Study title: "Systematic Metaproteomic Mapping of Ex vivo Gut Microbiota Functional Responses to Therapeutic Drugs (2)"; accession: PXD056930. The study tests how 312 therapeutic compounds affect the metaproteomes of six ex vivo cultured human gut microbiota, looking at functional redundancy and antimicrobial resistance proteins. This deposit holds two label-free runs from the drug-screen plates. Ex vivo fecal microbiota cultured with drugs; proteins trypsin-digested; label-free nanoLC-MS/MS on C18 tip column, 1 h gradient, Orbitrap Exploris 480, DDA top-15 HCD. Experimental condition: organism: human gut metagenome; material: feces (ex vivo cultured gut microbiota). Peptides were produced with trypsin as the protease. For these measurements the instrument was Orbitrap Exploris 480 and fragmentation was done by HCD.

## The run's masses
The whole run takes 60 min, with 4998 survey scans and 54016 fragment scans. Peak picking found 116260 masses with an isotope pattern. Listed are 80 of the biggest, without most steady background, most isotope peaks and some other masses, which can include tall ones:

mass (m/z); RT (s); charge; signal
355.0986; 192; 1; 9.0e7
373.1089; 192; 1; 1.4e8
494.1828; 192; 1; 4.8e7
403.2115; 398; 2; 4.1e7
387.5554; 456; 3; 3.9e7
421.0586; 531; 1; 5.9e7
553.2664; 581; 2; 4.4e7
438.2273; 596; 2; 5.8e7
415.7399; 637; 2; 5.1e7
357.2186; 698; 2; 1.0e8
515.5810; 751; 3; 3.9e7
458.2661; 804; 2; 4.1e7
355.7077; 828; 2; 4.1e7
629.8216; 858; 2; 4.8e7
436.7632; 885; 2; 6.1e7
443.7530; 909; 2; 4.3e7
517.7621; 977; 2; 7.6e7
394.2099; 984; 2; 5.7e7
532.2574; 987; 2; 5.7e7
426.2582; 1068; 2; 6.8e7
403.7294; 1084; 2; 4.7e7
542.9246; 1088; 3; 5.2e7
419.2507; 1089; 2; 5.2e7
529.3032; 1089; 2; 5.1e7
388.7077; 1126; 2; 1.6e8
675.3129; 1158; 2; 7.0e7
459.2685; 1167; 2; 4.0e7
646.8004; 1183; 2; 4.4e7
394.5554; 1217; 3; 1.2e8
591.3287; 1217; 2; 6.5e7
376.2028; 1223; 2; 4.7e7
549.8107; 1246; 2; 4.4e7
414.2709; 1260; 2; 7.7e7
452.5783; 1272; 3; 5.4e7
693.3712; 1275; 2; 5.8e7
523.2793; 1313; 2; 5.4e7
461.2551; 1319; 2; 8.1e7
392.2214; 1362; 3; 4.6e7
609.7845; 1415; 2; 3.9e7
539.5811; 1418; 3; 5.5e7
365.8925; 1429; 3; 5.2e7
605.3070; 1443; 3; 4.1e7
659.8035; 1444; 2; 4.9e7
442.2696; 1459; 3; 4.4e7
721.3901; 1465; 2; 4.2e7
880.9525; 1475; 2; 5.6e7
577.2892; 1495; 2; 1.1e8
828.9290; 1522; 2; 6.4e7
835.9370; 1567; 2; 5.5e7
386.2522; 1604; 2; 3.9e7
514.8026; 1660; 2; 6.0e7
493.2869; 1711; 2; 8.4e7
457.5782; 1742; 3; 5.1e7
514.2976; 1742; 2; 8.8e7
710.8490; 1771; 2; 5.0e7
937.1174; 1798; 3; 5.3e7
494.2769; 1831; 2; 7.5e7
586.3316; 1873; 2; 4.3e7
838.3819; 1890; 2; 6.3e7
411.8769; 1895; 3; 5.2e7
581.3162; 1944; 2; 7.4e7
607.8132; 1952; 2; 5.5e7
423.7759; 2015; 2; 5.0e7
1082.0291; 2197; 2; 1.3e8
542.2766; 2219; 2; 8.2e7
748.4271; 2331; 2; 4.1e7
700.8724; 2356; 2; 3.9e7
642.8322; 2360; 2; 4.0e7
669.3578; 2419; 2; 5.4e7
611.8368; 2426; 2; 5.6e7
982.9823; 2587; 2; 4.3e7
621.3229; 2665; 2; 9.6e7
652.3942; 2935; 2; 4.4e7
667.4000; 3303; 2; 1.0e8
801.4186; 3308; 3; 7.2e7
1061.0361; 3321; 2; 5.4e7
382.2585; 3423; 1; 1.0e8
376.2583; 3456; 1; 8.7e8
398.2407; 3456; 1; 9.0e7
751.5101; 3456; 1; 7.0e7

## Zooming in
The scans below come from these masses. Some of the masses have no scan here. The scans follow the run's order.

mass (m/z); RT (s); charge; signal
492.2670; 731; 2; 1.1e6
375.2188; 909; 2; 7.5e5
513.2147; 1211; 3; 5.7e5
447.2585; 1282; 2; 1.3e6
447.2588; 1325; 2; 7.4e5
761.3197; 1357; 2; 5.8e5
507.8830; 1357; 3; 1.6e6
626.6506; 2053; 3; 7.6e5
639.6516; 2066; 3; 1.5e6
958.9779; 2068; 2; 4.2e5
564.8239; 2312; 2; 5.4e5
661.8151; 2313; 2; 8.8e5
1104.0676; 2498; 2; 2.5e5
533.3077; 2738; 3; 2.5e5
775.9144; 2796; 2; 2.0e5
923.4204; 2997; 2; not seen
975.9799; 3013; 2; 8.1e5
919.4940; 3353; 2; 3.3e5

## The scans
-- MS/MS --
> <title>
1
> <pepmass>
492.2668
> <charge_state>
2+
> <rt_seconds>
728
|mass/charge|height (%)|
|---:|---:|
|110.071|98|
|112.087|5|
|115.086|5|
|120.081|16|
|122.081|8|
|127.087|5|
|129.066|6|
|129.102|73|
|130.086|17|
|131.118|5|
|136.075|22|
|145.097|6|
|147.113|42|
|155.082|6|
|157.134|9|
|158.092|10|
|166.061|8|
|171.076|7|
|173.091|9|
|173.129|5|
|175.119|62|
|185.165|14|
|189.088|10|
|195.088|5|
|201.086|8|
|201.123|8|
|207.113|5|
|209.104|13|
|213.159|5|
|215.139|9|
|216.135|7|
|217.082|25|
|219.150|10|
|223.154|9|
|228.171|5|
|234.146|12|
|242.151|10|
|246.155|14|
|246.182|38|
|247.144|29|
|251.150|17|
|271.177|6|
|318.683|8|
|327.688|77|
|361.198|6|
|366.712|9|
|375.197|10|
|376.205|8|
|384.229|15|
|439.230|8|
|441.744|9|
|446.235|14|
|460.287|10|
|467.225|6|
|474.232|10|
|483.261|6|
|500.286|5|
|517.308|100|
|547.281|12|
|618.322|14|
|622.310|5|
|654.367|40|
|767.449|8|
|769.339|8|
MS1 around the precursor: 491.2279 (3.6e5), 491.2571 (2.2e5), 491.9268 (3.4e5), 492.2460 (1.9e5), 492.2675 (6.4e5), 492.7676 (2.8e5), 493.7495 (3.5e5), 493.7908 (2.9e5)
Peptide: no peptide assigned

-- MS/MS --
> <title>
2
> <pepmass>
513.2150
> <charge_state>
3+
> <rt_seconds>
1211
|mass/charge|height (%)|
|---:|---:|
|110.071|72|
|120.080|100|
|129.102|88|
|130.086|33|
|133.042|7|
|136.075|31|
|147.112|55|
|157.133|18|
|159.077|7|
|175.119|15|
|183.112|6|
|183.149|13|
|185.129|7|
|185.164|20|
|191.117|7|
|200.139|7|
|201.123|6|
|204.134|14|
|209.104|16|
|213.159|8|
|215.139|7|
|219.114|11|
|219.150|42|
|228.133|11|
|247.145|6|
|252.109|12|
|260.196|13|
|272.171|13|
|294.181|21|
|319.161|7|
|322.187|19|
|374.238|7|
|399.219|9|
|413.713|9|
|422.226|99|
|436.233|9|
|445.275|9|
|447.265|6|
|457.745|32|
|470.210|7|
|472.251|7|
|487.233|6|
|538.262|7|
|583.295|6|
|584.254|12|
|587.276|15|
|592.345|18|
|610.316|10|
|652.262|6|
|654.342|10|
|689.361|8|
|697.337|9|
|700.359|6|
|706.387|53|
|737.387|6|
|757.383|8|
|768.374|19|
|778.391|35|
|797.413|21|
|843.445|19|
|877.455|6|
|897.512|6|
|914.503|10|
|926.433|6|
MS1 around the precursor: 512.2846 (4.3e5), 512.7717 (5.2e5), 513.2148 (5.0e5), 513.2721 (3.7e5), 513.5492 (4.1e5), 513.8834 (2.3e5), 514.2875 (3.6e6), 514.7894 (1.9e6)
Peptide: M[Oxidation]DC[Carbamidomethyl]AASEFYKDGK (confidence 90%)
What each peak is:
147.112 y1
204.134 y2
319.161 y3
610.316 y5
757.383 y6
487.233 y8++
129.102 y1-H2O
130.086 y1-NH3
120.080 imm. F
133.042 imm. C(cam)
136.075 imm. Y

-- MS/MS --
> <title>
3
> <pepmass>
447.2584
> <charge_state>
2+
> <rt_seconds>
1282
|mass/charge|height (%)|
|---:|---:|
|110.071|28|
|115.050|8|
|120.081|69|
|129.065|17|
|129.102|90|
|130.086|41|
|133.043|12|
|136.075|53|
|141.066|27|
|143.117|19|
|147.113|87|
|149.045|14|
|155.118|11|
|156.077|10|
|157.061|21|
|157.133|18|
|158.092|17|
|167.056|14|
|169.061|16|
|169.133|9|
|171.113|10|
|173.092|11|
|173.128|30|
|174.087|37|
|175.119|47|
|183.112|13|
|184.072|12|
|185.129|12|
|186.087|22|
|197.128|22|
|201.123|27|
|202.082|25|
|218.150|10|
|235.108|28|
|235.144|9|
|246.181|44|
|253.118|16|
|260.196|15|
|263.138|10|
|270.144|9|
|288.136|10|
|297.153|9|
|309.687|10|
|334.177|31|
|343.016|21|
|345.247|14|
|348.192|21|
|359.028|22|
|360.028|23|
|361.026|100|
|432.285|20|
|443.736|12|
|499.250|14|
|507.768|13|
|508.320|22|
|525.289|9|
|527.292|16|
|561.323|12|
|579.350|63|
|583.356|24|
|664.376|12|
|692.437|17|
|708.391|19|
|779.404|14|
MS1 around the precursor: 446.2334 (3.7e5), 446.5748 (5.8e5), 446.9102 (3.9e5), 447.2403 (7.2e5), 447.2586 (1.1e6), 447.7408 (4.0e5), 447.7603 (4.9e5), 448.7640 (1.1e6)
Peptide: NSIAYVVK (confidence 99%)
What each peak is:
147.113 y1
246.181 y2
345.247 y3
579.350 y5
692.437 y6
202.082 b2
129.102 y1-H2O
130.086 y1-NH3
184.072 b2-H2O
297.153 b3-H2O
174.087 a2
334.177 internal AYV
348.192 internal IAY
136.075 imm. Y

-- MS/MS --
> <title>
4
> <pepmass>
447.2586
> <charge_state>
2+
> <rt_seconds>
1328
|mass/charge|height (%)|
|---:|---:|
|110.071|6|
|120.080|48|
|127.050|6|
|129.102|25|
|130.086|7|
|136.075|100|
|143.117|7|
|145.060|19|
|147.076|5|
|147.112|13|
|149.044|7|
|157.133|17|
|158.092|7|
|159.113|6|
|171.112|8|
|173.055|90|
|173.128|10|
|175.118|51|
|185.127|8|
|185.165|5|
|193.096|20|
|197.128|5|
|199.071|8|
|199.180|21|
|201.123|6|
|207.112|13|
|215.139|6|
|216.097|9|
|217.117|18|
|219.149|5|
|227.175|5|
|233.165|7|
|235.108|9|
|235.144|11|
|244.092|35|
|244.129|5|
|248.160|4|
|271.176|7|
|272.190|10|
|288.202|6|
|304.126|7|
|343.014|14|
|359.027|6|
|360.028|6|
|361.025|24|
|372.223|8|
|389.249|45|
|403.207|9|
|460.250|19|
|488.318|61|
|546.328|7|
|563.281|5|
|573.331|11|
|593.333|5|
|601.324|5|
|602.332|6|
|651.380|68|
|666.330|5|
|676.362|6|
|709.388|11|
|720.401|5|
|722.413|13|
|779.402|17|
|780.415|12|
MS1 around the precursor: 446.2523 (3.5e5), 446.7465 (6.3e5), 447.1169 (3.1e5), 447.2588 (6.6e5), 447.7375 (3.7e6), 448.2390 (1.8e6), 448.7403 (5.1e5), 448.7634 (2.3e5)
Peptide: LAYGLGATK (confidence 99%)
What each peak is:
147.112 y1
248.160 y2
546.328 y6
709.388 y7
780.415 y8
185.127 b2
129.102 y1-H2O
130.086 y1-NH3
157.133 a2
136.075 imm. Y

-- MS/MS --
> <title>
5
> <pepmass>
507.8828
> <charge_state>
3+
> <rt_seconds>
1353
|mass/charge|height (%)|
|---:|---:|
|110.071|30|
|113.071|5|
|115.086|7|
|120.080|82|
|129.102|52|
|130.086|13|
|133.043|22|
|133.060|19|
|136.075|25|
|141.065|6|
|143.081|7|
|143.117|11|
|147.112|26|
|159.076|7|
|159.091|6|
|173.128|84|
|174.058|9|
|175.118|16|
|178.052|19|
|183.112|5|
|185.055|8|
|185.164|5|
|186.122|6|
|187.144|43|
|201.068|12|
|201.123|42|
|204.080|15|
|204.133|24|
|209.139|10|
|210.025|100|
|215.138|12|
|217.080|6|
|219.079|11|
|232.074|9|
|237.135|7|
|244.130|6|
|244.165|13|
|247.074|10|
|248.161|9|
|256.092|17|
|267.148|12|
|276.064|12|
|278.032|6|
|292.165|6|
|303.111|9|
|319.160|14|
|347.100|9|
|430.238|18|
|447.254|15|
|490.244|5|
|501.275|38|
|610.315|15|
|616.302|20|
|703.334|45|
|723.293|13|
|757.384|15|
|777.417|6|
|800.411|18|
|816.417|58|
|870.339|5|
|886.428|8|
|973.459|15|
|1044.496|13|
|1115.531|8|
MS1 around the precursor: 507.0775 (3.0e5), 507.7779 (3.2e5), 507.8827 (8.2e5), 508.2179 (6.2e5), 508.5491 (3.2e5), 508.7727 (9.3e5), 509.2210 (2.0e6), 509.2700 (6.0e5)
Against scan 2, this peptide measures about 16.00 Da lighter. Shared peaks include that scan's y1, y2, y3, y5 and y6.
Peptide: MDC[Carbamidomethyl]AASEFYKDGK (confidence 99%)
What each peak is:
147.112 y1
204.133 y2
319.160 y3
447.254 y4
610.315 y5
757.384 y6
886.428 y7
973.459 y8
1044.496 y9
1115.531 y10
247.074 b2
129.102 y1-H2O
130.086 y1-NH3
186.122 y2-H2O
219.079 a2
303.111 internal C[Carbamidomethyl]AA
347.100 internal DC[Carbamidomethyl]A
120.080 imm. F
133.043 imm. C(cam)
136.075 imm. Y

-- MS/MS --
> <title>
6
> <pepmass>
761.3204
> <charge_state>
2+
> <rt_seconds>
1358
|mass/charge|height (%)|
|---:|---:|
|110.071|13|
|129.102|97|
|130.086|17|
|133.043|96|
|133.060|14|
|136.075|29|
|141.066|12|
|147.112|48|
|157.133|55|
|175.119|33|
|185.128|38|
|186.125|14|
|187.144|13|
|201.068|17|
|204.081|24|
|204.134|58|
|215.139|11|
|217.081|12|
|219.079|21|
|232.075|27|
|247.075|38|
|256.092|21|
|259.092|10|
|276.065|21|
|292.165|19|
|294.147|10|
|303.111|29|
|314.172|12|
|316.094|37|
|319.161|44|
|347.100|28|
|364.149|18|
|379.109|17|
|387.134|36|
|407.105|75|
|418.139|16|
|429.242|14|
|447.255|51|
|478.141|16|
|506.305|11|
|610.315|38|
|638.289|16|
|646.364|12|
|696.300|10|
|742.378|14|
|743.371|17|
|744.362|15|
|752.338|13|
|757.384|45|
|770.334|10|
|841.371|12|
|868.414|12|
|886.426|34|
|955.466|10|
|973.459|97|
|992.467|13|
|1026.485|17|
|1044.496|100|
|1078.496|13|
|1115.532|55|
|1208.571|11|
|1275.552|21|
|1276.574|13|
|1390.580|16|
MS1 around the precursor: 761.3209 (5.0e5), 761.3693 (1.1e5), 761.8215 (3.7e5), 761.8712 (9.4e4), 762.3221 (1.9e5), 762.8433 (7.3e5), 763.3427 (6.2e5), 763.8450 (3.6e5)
Same neutral mass as scan 5, at another charge and at about the same time. The peaks in common include that scan's y3, y4, y5, y6, y7, y8, y9 and y10.
Peptide: MDC[Carbamidomethyl]AASEFYKDGK (confidence 99%)
What each peak is:
147.112 y1
204.134 y2
319.161 y3
447.255 y4
610.315 y5
757.384 y6
886.426 y7
973.459 y8
1044.496 y9
1115.532 y10
1275.552 y11
638.289 y11++
1390.580 y12
247.075 b2
407.105 b3
478.141 b4
129.102 y1-H2O
130.086 y1-NH3
186.125 y2-H2O
429.242 y4-H2O
868.414 y7-H2O
1026.485 y9-H2O
219.079 a2
379.109 a3
204.081 internal C[Carbamidomethyl]A-CO
217.081 internal SE
232.075 internal C[Carbamidomethyl]A
276.065 internal DC[Carbamidomethyl]
292.165 internal YK
303.111 internal C[Carbamidomethyl]AA
347.100 internal DC[Carbamidomethyl]A
364.149 internal SEF
418.139 internal DC[Carbamidomethyl]AA
133.043 imm. C(cam)
136.075 imm. Y

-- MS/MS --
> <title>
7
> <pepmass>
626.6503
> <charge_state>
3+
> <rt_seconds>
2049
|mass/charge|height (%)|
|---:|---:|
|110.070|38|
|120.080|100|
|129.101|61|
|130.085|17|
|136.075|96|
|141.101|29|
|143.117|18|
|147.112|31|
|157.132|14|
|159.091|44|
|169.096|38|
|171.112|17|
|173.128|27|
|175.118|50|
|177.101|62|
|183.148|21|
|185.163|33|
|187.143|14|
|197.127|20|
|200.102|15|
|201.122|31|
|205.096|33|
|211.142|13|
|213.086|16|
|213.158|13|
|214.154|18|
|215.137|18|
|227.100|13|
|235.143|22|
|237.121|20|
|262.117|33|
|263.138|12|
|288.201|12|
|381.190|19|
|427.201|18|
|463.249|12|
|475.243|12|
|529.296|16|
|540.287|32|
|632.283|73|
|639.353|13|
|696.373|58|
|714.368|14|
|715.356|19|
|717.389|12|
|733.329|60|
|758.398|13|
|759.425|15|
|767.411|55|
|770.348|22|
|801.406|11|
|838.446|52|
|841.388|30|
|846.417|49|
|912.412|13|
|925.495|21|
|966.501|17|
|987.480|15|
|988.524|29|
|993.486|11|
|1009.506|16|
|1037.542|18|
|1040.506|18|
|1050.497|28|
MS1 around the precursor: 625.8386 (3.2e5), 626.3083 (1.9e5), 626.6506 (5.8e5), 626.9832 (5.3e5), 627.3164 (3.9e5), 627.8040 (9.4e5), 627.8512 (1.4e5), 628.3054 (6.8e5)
Peptide: APLTEEEAAQAAGVLHDR (confidence 99%)
What each peak is:
175.118 y1
427.201 y3
540.287 y4
639.353 y5
696.373 y6
767.411 y7
838.446 y8
966.501 y9
1037.542 y10
169.096 b2
770.348 b7
841.388 b8
475.243 y9-NH3++
846.417 y16-H2O++
141.101 a2
200.102 internal AAG
110.070 imm. H

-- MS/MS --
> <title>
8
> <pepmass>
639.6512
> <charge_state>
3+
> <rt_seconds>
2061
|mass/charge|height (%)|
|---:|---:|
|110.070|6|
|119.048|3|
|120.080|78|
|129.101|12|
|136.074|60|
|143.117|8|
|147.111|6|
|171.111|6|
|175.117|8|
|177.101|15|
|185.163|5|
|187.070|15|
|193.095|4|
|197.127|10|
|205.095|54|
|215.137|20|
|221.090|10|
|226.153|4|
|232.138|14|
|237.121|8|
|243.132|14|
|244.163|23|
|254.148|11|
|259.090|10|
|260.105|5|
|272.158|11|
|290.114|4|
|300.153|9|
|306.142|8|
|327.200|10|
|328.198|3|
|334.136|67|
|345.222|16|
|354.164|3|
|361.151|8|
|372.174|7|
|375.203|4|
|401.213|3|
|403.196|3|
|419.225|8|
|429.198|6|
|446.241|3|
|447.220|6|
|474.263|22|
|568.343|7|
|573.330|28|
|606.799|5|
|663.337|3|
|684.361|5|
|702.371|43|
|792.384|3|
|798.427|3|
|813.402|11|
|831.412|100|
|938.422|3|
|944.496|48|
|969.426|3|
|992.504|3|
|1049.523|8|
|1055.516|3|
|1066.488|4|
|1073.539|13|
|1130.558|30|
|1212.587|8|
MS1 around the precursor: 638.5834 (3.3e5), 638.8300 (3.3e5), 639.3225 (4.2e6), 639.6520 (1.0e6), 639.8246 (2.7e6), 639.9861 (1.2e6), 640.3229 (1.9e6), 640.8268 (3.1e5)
Peptide: YGIEEIYGGHTEPNLPK (confidence 99%)
What each peak is:
147.111 y1
244.163 y2
568.343 y5
798.427 y7
992.504 y9
1049.523 y10
1212.587 y11
606.799 y11++
663.337 y12++
792.384 y14++
221.090 b2
129.101 y1-H2O
226.153 y2-H2O
193.095 a2
110.070 imm. H
136.074 imm. Y
Likely interfering peptide: FGEIEEVELGR, 2+, precursor 639.32. Ions: y1 175.117, b2 205.095, y2 232.138, b3 334.136, y3 345.222, b4 447.220, y4 474.263, y5 573.330, y6 702.371, y7 831.412, y8 944.496, y9 1073.539, y10 1130.558

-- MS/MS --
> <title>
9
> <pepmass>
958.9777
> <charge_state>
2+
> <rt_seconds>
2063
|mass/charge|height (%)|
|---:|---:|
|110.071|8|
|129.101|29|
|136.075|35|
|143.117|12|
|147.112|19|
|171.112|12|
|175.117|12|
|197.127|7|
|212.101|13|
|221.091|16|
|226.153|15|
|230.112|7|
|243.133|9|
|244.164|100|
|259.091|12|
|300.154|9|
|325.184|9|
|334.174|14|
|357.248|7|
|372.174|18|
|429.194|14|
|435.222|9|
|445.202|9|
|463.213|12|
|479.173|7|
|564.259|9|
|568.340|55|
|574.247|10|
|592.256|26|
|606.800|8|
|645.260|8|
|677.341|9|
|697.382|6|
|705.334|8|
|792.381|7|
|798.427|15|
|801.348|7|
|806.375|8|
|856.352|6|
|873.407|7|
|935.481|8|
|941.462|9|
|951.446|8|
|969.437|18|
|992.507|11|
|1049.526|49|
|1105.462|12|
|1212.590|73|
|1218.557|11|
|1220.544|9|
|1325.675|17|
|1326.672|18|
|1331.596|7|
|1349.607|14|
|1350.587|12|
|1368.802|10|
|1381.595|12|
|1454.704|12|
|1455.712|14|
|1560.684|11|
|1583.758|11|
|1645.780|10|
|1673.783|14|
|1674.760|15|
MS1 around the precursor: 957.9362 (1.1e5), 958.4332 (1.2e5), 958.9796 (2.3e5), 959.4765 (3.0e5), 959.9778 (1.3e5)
Same neutral mass as scan 8, at another charge and at about the same time. The peaks in common include scan 8's y2, y5, y7, y9, y10, y11, y11++ and y14++.
Peptide: YGIEEIYGGHTEPNLPK (confidence 99%)
What each peak is:
147.112 y1
244.164 y2
357.248 y3
568.340 y5
697.382 y6
798.427 y7
935.481 y8
992.507 y9
1049.526 y10
1212.590 y11
606.800 y11++
1325.675 y12
1454.704 y13
1583.758 y14
792.381 y14++
221.091 b2
334.174 b3
463.213 b4
592.256 b5
705.334 b6
1220.544 b11
1560.684 b14
1673.783 b15
129.101 y1-H2O
226.153 y2-H2O
445.202 b4-H2O
574.247 b5-H2O
435.222 a4
564.259 a5
677.341 a6
1645.780 a15
143.117 internal GI-CO
171.112 internal GI
212.101 internal PN
243.133 internal IE
259.091 internal EE
300.154 internal GIE
325.184 internal PNL
372.174 internal IEE
429.194 internal GIEE
110.071 imm. H
136.075 imm. Y
1326.672 y12 isotope
1455.712 y13 isotope

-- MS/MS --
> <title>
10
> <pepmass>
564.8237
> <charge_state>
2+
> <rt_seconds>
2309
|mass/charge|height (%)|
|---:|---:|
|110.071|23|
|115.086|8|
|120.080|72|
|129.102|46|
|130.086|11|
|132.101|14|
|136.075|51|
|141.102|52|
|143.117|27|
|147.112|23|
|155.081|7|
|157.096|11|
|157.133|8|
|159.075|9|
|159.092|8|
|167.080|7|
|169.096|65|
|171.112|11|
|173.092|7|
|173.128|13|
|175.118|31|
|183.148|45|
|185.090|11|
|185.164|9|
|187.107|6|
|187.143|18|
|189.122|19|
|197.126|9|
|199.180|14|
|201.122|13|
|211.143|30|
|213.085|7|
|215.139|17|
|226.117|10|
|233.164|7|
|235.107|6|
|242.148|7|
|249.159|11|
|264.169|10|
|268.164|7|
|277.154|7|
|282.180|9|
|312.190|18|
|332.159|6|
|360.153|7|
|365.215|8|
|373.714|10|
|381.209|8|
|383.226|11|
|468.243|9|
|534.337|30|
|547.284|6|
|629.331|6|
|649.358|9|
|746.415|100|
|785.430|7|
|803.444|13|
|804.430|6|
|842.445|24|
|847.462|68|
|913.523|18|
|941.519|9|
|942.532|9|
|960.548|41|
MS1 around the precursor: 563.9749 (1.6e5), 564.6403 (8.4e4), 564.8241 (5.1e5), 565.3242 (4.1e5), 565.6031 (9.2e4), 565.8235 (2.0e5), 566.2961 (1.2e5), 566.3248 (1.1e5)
Peptide: APITPDFVLR (confidence 99%)
What each peak is:
175.118 y1
534.337 y4
649.358 y5
746.415 y6
373.714 y6++
847.462 y7
960.548 y8
169.096 b2
282.180 b3
383.226 b4
942.532 y8-H2O
264.169 b3-H2O
365.215 b4-H2O
141.102 a2
183.148 internal PI-CO
185.090 internal PD-CO
187.143 internal IT-CO
197.126 internal IT-H2O
211.143 internal PI
213.085 internal PD
215.139 internal IT
312.190 internal PIT
360.153 internal PDF
120.080 imm. F

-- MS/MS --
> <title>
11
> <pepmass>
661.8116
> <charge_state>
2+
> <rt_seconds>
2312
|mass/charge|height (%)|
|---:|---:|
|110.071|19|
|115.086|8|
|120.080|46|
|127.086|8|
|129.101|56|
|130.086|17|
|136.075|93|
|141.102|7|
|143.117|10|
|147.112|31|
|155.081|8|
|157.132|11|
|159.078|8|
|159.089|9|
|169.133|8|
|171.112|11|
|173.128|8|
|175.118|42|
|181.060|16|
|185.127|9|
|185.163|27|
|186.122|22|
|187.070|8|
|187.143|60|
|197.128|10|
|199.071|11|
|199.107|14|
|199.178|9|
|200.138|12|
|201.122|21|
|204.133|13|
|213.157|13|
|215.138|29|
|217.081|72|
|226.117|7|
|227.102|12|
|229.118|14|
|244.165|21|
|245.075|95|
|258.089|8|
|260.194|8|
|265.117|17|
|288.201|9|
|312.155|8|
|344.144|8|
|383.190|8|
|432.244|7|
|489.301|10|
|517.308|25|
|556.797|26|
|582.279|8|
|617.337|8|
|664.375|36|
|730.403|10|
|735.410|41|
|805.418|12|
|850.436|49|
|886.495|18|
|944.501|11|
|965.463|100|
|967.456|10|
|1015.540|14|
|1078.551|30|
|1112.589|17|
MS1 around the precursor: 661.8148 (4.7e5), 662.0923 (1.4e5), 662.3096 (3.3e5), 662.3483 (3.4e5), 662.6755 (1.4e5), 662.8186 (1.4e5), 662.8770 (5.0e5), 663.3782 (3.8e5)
Peptide: DEIDDAFTQLR (confidence 99%)
What each peak is:
175.118 y1
288.201 y2
517.308 y4
664.375 y5
735.410 y6
850.436 y7
965.463 y8
1078.551 y9
245.075 b2
217.081 a2
344.144 internal IDD
120.080 imm. F

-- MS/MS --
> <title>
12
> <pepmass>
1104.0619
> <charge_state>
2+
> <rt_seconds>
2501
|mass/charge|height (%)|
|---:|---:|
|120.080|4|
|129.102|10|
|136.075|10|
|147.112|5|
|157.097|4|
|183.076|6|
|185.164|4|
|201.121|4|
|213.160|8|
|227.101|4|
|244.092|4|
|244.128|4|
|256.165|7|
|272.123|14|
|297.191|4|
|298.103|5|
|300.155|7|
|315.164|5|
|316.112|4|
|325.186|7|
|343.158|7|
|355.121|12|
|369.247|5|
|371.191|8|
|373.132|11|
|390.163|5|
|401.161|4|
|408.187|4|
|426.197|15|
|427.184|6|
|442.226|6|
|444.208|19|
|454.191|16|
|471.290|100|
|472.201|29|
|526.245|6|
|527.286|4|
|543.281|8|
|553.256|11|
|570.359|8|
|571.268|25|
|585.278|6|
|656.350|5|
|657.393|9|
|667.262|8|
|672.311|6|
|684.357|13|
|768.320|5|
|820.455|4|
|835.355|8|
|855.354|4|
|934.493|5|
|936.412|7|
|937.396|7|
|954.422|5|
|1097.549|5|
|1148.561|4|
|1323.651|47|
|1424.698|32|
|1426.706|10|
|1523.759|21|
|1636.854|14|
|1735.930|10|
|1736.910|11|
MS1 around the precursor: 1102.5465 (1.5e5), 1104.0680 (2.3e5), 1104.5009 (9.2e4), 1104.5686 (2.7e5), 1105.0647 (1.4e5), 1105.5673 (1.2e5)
Peptide: EADGVVIVTPEYNYSVPGGLK (confidence 99%)
What each peak is:
147.112 y1
471.290 y5
570.359 y6
657.393 y7
820.455 y8
934.493 y9
1097.549 y10
1323.651 y12
1424.698 y13
1523.759 y14
1636.854 y15
1735.930 y16
316.112 b3
373.132 b4
472.201 b5
571.268 b6
684.357 b7
129.102 y1-H2O
183.076 b2-H2O
298.103 b3-H2O
355.121 b4-H2O
454.191 b5-H2O
553.256 b6-H2O
444.208 a5
157.097 internal GV
185.164 internal VI-CO
201.121 internal VT
213.160 internal VI
227.101 internal PE
244.092 internal ADG
256.165 internal GVV
272.123 internal DGV
325.186 internal PGGL
343.158 internal ADGV
369.247 internal GVVI
371.191 internal DGVV
390.163 internal PEY
136.075 imm. Y

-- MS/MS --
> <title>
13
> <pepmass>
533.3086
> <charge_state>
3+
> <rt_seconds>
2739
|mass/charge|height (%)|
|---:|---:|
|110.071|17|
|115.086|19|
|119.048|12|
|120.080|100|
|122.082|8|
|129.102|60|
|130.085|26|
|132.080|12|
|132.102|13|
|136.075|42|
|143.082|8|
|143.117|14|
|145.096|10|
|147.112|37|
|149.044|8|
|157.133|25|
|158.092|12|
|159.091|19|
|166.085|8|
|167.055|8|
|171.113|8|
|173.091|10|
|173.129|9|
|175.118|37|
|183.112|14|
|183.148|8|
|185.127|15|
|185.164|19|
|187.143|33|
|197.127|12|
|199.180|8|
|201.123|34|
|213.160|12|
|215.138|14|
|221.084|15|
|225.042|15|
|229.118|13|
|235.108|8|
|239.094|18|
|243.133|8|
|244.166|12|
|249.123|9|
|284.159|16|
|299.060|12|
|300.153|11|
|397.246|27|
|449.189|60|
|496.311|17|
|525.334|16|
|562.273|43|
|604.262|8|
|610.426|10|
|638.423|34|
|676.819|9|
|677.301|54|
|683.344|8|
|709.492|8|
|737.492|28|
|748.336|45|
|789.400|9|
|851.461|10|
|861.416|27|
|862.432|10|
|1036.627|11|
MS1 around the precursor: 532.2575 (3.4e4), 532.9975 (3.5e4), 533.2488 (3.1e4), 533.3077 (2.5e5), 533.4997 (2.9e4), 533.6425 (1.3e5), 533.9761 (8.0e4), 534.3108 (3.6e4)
Peptide: KIPSVLVLADLGC[Carbamidomethyl]GR (confidence 99%)
What each peak is:
175.118 y1
449.189 y4
562.273 y5
677.301 y6
748.336 y7
861.416 y8
525.334 b5
638.423 b6
737.492 b7
1036.627 b10
158.092 y1-NH3
610.426 a6
709.492 a7
284.159 internal PSV
300.153 internal LAD
496.311 internal PSVLV

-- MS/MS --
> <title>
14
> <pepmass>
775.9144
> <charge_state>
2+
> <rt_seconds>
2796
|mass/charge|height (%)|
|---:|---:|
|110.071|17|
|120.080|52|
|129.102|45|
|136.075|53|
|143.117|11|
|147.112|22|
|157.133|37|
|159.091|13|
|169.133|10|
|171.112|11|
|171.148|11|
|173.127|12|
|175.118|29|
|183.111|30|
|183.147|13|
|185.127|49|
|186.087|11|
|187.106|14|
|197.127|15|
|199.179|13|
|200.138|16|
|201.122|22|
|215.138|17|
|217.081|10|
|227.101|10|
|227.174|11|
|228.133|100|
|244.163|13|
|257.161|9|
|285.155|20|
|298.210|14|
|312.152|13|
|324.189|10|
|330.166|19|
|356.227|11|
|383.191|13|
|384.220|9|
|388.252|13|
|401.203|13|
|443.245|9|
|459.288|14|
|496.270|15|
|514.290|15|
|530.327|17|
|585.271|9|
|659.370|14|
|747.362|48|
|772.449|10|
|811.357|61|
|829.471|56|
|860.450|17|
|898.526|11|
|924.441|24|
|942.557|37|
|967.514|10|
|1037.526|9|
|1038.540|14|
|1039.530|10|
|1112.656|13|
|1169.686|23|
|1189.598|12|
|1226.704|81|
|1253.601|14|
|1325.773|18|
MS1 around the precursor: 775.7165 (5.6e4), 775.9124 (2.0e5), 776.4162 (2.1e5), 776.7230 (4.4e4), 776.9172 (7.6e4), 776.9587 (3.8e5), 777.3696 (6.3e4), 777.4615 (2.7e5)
Peptide: ALLSEILPEGM[Oxidation]SFK (confidence 85%)
What each peak is:
147.112 y1
585.271 y5
811.357 y7
924.441 y8
1037.526 y9
1253.601 y11
185.127 b2
298.210 b3
129.102 y1-H2O
747.362 y7-CH4SO
860.450 y8-CH4SO
1189.598 y11-CH4SO
496.270 b5-H2O
157.133 a2
312.152 internal LSE-H2O
330.166 internal LSE
443.245 internal LLSE
120.080 imm. F

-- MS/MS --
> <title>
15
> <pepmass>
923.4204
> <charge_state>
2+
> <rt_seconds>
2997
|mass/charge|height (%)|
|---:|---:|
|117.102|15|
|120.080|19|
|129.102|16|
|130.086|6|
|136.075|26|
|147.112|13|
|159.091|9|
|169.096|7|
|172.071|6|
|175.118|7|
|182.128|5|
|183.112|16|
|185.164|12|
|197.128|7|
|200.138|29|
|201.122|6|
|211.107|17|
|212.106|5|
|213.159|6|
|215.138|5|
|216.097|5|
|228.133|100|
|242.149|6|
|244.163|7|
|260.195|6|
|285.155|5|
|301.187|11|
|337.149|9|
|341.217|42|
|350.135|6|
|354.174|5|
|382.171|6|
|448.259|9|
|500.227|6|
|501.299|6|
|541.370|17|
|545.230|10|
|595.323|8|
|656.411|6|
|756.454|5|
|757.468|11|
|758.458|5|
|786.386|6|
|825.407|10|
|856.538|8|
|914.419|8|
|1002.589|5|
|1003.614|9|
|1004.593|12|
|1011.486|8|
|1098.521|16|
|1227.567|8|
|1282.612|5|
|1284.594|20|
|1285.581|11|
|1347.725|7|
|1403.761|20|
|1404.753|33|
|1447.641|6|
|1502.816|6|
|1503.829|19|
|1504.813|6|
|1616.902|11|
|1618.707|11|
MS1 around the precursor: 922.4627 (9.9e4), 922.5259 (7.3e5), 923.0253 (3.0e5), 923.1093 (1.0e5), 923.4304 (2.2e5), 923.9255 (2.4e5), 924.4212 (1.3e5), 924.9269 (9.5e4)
Peptide: QVGNYGESWTEFFGPK (confidence 99%)
What each peak is:
147.112 y1
244.163 y2
301.187 y3
448.259 y4
595.323 y5
825.407 y7
1011.486 y8
1098.521 y9
1227.567 y10
1284.594 y11
1447.641 y12
1618.707 y14
228.133 b2
285.155 b3
129.102 y1-H2O
130.086 y1-NH3
211.107 b2-NH3
382.171 b4-NH3
545.230 b5-NH3
200.138 a2
914.419 precursor-H2O++
172.071 internal GN
350.135 internal YGE
120.080 imm. F
136.075 imm. Y
159.091 imm. W

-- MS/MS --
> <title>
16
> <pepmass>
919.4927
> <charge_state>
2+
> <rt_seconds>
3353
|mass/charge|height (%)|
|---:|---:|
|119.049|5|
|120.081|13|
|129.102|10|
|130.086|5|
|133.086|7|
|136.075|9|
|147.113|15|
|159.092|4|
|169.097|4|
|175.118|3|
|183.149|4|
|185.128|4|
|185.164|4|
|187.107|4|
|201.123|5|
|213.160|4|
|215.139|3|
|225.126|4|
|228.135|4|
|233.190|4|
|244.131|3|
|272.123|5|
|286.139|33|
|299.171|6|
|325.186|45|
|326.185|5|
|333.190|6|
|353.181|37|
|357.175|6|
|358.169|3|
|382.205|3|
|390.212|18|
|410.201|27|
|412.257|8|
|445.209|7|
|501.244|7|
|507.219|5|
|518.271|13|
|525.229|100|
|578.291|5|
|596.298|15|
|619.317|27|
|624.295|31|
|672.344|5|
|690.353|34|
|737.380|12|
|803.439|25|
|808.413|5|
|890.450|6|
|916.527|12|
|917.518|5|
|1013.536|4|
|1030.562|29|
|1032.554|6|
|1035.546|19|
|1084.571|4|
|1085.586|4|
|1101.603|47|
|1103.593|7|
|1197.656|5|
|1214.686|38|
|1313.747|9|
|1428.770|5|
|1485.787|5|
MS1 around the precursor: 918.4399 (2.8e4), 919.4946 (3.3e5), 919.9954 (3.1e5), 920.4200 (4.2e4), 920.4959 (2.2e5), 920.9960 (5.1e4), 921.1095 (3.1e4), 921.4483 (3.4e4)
Peptide: [Gln->pyro-Glu]-QGALGDVLANLLATQGWK (confidence 99%)
What each peak is:
147.113 y1
333.190 y2
390.212 y3
518.271 y4
619.317 y5
690.353 y6
803.439 y7
916.527 y8
1030.562 y9
1101.603 y10
1214.686 y11
1313.747 y12
1428.770 y13
1485.787 y14
353.181 b4
410.201 b5
525.229 b6
624.295 b7
737.380 b8
808.413 b9
1035.546 b11
129.102 y1-H2O
130.086 y1-NH3
501.244 y4-NH3
672.344 y6-H2O
1013.536 y9-NH3
1084.571 y10-NH3
1197.656 y11-NH3
507.219 b6-H2O
325.186 a4
382.205 a5
596.298 a7
185.128 internal AL
185.164 internal VL-CO
213.160 internal VL
228.135 internal NL
272.123 internal GDV
286.139 internal LGD
299.171 internal LAN
357.175 internal ALGD
358.169 internal ATQG
159.092 imm. W

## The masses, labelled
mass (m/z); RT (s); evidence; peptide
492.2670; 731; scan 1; not assigned
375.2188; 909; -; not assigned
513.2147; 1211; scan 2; M[Oxidation]DC[Carbamidomethyl]AASEFYKDGK
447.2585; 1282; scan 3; NSIAYVVK
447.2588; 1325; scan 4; LAYGLGATK
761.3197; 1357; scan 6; MDC[Carbamidomethyl]AASEFYKDGK
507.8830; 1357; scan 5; MDC[Carbamidomethyl]AASEFYKDGK
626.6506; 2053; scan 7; APLTEEEAAQAAGVLHDR
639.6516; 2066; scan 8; YGIEEIYGGHTEPNLPK
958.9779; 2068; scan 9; YGIEEIYGGHTEPNLPK
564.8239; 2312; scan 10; APITPDFVLR
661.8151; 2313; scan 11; DEIDDAFTQLR
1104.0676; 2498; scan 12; EADGVVIVTPEYNYSVPGGLK
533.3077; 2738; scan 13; KIPSVLVLADLGC[Carbamidomethyl]GR
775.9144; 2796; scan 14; ALLSEILPEGM[Oxidation]SFK
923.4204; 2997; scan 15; QVGNYGESWTEFFGPK
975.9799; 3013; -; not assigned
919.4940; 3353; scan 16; [Gln->pyro-Glu]-QGALGDVLANLLATQGWK